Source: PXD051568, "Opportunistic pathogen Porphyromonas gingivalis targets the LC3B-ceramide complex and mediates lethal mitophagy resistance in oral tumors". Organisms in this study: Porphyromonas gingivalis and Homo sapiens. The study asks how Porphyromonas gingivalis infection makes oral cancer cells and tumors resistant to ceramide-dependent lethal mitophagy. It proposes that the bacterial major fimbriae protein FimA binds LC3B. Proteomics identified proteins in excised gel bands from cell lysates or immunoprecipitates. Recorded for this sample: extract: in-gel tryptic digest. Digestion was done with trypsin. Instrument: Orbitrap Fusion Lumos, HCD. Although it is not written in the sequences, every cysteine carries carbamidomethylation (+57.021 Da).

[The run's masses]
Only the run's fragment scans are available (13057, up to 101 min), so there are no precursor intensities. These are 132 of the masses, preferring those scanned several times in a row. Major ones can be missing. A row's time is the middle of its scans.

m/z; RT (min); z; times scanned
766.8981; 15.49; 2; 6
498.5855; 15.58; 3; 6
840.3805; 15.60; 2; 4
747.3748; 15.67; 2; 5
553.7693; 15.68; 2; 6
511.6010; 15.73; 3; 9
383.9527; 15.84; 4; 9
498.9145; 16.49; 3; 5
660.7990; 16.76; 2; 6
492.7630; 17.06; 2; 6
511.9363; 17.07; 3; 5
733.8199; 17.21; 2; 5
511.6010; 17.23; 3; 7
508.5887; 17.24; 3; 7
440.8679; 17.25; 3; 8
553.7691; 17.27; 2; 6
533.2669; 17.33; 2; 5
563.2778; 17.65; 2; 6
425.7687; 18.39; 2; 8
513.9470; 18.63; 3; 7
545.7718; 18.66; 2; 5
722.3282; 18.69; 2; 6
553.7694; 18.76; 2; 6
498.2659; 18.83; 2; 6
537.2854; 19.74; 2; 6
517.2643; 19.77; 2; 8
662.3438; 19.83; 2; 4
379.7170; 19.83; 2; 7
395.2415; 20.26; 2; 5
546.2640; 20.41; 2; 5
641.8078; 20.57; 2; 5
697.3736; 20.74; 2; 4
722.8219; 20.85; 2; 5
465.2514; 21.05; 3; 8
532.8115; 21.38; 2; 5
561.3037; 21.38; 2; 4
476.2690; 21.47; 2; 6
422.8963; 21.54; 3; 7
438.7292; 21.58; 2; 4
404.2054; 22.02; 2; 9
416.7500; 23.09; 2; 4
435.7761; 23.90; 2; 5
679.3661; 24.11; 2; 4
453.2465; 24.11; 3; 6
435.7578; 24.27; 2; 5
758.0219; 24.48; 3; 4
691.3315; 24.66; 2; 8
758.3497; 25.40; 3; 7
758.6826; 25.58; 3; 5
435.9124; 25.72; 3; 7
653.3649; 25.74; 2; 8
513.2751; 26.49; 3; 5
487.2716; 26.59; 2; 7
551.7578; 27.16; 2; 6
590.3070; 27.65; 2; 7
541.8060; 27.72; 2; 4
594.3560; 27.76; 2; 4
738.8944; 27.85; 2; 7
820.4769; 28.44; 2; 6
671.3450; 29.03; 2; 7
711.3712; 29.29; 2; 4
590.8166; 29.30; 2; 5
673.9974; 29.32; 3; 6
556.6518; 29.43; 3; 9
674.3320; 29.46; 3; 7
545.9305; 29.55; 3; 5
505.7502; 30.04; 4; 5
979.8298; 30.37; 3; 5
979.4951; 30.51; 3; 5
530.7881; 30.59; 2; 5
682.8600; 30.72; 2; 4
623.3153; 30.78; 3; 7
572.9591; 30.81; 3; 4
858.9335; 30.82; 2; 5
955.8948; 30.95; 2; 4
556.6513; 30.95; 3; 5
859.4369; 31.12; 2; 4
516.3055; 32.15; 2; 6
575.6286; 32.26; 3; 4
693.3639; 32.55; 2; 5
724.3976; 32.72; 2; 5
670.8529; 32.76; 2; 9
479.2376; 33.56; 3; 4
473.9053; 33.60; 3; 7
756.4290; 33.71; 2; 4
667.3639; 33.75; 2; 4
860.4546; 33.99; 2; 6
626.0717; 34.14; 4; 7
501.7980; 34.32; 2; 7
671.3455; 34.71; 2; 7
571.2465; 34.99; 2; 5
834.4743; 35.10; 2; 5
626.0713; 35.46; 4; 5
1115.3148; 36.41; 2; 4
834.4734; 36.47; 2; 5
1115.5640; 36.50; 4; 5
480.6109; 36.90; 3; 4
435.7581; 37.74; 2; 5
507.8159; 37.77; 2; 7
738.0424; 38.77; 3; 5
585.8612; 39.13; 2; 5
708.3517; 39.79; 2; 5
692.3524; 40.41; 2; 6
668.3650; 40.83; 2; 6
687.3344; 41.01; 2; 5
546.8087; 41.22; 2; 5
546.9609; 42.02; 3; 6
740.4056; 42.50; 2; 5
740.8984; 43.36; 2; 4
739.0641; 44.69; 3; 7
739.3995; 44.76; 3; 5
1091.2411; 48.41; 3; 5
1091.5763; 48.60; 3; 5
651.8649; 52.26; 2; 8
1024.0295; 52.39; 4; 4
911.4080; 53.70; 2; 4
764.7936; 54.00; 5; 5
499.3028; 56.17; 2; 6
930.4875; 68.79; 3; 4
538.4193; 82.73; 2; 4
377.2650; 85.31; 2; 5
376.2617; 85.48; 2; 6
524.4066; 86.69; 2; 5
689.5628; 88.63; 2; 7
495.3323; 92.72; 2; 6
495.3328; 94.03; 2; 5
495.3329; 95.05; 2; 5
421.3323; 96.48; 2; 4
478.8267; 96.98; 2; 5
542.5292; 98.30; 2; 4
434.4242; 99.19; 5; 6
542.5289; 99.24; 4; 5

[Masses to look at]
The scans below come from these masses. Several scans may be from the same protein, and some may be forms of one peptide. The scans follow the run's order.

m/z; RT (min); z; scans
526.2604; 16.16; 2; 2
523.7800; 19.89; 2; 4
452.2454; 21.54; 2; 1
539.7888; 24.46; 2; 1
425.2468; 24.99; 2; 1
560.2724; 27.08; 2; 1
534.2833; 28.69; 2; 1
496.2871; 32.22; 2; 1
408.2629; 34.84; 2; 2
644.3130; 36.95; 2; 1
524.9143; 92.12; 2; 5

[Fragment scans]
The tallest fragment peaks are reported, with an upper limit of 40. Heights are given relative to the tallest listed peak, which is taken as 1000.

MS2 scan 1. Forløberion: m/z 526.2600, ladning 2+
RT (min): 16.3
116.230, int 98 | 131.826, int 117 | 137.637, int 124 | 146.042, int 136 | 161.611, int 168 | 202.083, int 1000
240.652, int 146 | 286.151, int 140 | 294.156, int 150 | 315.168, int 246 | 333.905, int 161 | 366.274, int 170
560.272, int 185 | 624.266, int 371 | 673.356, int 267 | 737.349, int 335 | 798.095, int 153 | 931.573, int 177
Leading candidate: SNILSNEM(ox)K
Conf.: fair, 65%
Close rivals: another sequence or form (speculative, 35%)
Fragment ions: b2 at 202.083, y5 at 624.266, y6 at 737.349, y6-64 at 673.356, b3 at 315.168

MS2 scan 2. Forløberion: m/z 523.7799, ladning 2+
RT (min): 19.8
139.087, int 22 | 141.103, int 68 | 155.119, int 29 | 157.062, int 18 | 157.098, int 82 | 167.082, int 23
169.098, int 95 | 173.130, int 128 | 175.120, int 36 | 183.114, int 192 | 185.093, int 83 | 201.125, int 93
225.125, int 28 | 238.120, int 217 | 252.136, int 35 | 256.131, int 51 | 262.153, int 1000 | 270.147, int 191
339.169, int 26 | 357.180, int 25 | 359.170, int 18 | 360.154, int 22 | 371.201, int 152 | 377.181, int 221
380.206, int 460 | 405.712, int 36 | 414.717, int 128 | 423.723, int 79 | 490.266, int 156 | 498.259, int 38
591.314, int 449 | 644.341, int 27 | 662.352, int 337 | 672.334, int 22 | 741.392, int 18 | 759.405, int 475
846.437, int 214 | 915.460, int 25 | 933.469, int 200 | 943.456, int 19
Leading candidate: VEGGLTDISR
Conf.: tentative, 50%
Close rivals: VEGGLTIDSR (speculative, 15%); another sequence or form (speculative, 35%)
The order of two neighbouring residues is in doubt.
From: 5'-nucleotidase C-terminal domain-containing protein (NY151_09875, A0AAE9XAT1, Porphyromonas gingivalis), if the peptide is right
Fragment ions (best match): y2 at 262.153, y5 at 591.314, y4 at 490.266, a2 at 201.125, y1 at 175.120, internal-EGGL at 357.180

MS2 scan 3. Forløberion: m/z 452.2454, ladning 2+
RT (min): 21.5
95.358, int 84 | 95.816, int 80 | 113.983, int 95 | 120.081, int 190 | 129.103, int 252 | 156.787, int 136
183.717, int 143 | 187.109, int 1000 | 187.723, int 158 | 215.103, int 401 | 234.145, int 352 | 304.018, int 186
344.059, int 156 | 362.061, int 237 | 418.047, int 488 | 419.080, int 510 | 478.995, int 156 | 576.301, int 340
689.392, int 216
Leading candidate: DVIGAVDSK
Conf.: good, 90%
From: A-kinase anchor protein 13 (AKAP13, Q12802)
Fragment ions: a2 at 187.109, b2 at 215.103, y2 at 234.145, y6 at 576.301, y1-18 at 129.103, y7 at 689.392

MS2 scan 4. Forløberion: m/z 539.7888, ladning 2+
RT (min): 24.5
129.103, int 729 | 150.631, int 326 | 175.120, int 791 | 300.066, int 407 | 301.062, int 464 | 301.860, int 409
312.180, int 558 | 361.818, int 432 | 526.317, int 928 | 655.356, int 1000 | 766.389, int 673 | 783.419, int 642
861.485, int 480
Leading candidate: (pyro)-QALQETLHR
Conf.: firm, 99%
From: Unconventional myosin-IXb (MYO9B, Q13459)
Fragment ions: y5 at 655.356, y4 at 526.317, y1 at 175.120, y6-17 at 766.389, y6 at 783.419, y2 at 312.180

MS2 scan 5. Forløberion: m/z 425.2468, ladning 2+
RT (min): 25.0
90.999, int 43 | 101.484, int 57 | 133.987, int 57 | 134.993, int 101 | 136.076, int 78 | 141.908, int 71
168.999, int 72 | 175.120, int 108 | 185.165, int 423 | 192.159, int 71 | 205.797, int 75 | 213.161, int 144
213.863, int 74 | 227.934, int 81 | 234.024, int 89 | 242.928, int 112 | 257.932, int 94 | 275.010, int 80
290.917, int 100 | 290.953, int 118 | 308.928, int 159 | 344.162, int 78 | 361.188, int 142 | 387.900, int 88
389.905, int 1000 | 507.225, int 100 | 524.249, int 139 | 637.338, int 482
Leading candidate: LVLYGER
Conf.: good, 95%
From: Probable ATP-dependent RNA helicase DDX60 (DDX60, Q8IY21)
Fragment ions: y5 at 637.338, a2 at 185.165, b2 at 213.161, y3 at 361.188, y4 at 524.249, y1 at 175.120, y4-17 at 507.225, y3-17 at 344.162, immonium Y at 136.076

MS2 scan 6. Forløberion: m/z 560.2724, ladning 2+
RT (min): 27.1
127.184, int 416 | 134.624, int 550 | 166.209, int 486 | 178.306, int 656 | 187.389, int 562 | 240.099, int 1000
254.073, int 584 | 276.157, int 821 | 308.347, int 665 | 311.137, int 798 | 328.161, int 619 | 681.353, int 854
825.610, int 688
Leading candidate: (pyro)-QQAQYLEEK
Conf.: firm, 98%
From: A-kinase anchor protein 13 (AKAP13, Q12802)
Fragment ions: b2 at 240.099, y5 at 681.353, y2 at 276.157, b3 at 311.137, internal-QAQ at 328.161

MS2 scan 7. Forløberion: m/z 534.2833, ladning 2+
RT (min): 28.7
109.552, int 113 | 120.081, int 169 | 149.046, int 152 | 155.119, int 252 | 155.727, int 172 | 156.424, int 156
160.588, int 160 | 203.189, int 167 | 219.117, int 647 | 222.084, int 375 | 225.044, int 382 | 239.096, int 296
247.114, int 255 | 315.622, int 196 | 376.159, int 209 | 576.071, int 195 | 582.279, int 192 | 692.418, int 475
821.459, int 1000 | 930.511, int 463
Leading candidate: M(ox)VESAVIFR
Conf.: good, 85%
Close rivals: another sequence or form (speculative, 15%)
From: Regulator of nonsense transcripts 2 (UPF2, Q9HAU5)
Fragment ions: y7 at 821.459, a2 at 219.117, y6 at 692.418, b2 at 247.114, b3 at 376.159, immonium F at 120.081

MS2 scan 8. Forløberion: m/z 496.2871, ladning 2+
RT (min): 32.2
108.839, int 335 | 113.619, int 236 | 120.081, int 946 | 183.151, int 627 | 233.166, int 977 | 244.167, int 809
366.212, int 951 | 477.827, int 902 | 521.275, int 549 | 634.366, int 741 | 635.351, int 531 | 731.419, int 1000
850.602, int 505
Leading candidate: FLPIYNPK
Conf.: firm, 98%
From: Unconventional myosin-IXb (MYO9B, Q13459) (or a close relative)
Fragment ions: y6 at 731.419, a2 at 233.166, y6^2+ at 366.212, immonium F at 120.081, y2 at 244.167, b5 at 634.366, y4 at 521.275

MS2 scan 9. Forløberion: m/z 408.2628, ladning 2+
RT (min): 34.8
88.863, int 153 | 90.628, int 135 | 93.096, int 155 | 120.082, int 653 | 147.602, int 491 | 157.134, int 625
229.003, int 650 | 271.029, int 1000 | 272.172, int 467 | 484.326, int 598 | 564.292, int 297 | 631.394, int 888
Leading candidate: ALFIVPR
Conf.: good, 95%
From: Regulator of nonsense transcripts 2 (UPF2, Q9HAU5)
Fragment ions: y5 at 631.394, immonium F at 120.082, a2 at 157.134, y4 at 484.326, y2 at 272.172

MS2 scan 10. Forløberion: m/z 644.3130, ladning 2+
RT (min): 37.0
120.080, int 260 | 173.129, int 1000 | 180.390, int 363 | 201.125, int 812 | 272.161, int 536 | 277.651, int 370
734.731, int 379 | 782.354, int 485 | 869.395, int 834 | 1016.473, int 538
Leading candidate: SLAFSAFTQCR
Conf.: good, 90%
From: Mediator of RNA polymerase II transcription subunit 13 (MED13, Q9UHV7)
Fragment ions: a2 at 173.129, y7 at 869.395, b2 at 201.125, y8 at 1016.473, b3 at 272.161, y6 at 782.354, immonium F at 120.080

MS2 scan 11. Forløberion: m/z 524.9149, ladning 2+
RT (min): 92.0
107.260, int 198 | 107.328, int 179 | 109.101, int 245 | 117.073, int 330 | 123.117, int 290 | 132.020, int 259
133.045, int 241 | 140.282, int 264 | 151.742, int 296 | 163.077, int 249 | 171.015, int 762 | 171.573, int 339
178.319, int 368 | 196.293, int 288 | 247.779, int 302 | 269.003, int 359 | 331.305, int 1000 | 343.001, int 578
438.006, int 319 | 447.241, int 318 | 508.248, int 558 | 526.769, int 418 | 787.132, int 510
Leading candidate: no reliable match

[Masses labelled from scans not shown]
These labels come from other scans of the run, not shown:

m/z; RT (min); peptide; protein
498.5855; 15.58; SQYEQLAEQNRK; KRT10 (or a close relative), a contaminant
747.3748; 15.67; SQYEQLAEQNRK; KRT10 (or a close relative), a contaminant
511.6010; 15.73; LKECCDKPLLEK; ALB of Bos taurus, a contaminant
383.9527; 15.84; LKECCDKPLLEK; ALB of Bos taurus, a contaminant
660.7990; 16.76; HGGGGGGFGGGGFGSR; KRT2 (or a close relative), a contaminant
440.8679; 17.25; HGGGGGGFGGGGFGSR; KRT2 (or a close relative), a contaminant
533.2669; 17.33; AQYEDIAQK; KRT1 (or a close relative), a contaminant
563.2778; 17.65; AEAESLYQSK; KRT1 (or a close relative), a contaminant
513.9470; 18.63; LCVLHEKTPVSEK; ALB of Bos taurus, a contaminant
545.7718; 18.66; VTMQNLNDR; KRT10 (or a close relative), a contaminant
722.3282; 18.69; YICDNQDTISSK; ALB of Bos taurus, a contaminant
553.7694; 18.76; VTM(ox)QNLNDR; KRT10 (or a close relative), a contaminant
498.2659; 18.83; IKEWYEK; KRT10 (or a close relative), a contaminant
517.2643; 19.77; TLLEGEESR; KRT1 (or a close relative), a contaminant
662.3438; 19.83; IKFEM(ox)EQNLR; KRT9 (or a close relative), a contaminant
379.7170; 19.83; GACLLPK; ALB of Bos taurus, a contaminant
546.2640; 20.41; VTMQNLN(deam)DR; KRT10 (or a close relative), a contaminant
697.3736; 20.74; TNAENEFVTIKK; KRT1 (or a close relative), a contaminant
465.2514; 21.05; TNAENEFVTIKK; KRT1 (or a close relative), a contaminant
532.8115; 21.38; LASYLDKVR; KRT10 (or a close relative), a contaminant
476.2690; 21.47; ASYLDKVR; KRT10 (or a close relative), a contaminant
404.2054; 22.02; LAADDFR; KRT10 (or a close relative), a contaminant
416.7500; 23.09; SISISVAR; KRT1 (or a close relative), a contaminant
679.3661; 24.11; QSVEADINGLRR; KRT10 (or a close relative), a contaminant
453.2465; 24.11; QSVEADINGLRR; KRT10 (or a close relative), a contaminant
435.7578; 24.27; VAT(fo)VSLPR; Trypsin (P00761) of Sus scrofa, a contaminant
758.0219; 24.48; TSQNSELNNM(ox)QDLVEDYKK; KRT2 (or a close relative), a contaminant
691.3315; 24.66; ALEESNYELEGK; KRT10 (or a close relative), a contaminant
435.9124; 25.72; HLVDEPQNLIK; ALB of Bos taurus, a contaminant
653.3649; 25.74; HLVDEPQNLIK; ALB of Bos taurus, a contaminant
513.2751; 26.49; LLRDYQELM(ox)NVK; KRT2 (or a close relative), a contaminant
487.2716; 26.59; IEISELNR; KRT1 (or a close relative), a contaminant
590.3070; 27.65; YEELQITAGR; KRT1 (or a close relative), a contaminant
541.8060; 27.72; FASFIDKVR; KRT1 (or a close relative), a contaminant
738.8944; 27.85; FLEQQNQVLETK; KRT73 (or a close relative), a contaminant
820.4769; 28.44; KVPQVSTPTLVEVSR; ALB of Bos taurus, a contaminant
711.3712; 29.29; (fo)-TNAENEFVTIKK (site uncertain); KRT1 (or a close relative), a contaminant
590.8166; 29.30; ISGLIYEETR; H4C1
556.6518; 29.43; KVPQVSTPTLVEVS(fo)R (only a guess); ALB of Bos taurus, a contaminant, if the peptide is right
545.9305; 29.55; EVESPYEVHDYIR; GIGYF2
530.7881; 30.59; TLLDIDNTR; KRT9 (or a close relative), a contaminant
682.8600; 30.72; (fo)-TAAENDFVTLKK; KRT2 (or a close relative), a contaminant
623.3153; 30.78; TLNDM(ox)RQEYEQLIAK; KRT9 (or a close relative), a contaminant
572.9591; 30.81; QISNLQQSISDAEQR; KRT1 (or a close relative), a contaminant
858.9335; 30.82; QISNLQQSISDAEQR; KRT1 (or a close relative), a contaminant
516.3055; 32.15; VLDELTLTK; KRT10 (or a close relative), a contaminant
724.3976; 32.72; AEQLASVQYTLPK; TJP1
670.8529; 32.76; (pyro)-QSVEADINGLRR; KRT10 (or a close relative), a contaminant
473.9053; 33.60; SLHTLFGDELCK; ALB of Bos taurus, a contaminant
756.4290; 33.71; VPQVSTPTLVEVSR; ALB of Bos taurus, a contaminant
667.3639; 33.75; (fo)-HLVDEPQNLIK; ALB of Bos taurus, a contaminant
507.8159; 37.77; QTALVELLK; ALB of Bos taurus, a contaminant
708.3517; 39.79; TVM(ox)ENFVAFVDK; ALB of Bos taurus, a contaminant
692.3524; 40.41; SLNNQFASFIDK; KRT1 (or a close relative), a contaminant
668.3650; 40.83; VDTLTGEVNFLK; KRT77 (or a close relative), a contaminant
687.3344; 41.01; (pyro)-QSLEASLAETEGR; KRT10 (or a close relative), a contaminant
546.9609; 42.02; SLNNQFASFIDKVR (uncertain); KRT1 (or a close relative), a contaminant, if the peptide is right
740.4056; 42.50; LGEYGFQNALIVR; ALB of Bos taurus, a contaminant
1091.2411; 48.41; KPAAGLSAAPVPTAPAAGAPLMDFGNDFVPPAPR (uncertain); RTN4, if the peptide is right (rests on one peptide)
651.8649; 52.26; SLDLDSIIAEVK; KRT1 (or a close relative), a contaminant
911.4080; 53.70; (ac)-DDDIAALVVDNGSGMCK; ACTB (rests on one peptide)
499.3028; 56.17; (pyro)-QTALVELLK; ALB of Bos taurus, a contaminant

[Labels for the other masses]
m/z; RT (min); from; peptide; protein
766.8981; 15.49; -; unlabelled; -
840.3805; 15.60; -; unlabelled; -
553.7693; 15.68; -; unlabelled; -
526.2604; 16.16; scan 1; SNILSNEM(ox)K (uncertain); -
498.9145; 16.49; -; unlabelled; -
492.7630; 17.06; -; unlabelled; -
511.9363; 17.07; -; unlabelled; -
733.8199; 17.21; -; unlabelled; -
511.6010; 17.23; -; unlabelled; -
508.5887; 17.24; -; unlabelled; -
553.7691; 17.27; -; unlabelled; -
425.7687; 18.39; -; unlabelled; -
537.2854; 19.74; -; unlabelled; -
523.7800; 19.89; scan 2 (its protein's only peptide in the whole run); VEGGLTDISR (only a guess); 5'-nucleotidase C-terminal domain-containing protein (A0AAE9XAT1), if the peptide is right (rests on one peptide)
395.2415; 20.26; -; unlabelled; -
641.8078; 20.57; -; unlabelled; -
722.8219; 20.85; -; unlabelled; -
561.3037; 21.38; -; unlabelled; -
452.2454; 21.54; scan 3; DVIGAVDSK; AKAP13
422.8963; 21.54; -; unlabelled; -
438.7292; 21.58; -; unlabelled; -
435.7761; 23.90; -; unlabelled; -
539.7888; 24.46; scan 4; (pyro)-QALQETLHR; MYO9B
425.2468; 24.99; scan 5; LVLYGER; DDX60
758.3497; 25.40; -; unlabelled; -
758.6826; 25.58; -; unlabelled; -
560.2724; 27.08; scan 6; (pyro)-QQAQYLEEK; AKAP13
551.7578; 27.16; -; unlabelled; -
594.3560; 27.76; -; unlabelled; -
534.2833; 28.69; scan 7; M(ox)VESAVIFR; UPF2
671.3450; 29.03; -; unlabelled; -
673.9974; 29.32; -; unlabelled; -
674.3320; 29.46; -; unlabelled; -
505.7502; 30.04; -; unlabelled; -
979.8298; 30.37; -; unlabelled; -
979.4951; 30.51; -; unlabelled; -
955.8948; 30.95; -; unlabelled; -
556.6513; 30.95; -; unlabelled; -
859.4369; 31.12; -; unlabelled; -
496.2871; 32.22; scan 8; FLPIYNPK; MYO9B (or a close relative)
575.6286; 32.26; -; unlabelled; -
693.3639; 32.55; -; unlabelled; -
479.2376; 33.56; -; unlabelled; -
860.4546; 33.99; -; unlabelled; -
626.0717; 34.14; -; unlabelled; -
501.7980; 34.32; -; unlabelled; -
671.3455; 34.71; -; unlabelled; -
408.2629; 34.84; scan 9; ALFIVPR; UPF2
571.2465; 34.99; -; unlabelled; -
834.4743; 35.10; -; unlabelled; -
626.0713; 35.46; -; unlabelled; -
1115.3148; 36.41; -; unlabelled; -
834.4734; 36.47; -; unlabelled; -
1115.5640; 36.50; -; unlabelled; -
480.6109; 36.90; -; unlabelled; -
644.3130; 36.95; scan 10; SLAFSAFTQCR; MED13
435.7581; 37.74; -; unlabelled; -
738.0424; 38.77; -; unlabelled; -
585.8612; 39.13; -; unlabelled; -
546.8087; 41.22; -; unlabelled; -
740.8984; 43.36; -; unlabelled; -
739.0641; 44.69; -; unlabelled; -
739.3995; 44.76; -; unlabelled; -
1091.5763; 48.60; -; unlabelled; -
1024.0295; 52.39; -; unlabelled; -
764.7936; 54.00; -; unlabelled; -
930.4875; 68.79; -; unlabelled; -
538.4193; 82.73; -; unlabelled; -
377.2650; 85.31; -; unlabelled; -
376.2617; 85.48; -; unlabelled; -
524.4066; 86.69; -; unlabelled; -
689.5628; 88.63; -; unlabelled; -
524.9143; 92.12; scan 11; unlabelled; -
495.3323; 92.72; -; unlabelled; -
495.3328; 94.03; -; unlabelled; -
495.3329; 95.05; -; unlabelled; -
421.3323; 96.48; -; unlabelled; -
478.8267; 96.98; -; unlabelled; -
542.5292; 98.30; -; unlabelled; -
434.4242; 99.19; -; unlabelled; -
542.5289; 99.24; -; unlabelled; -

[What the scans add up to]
- Scans 3 and 6: 2 peptides of A-kinase anchor protein 13 (AKAP13, Q12802). These scans cover residues 2183-2191 and 2590-2598 of its 2813 residues.
- Scans 4 and 8: 2 peptides of Unconventional myosin-IXb (MYO9B, Q13459). These scans cover residues 191-198 and 946-954 of its 2157 residues. 1 of the peptides could also come from a close relative.
- Scans 7 and 9: 2 peptides of Regulator of nonsense transcripts 2 (UPF2, Q9HAU5). These scans cover residues 607-613 and 883-891 of its 1272 residues.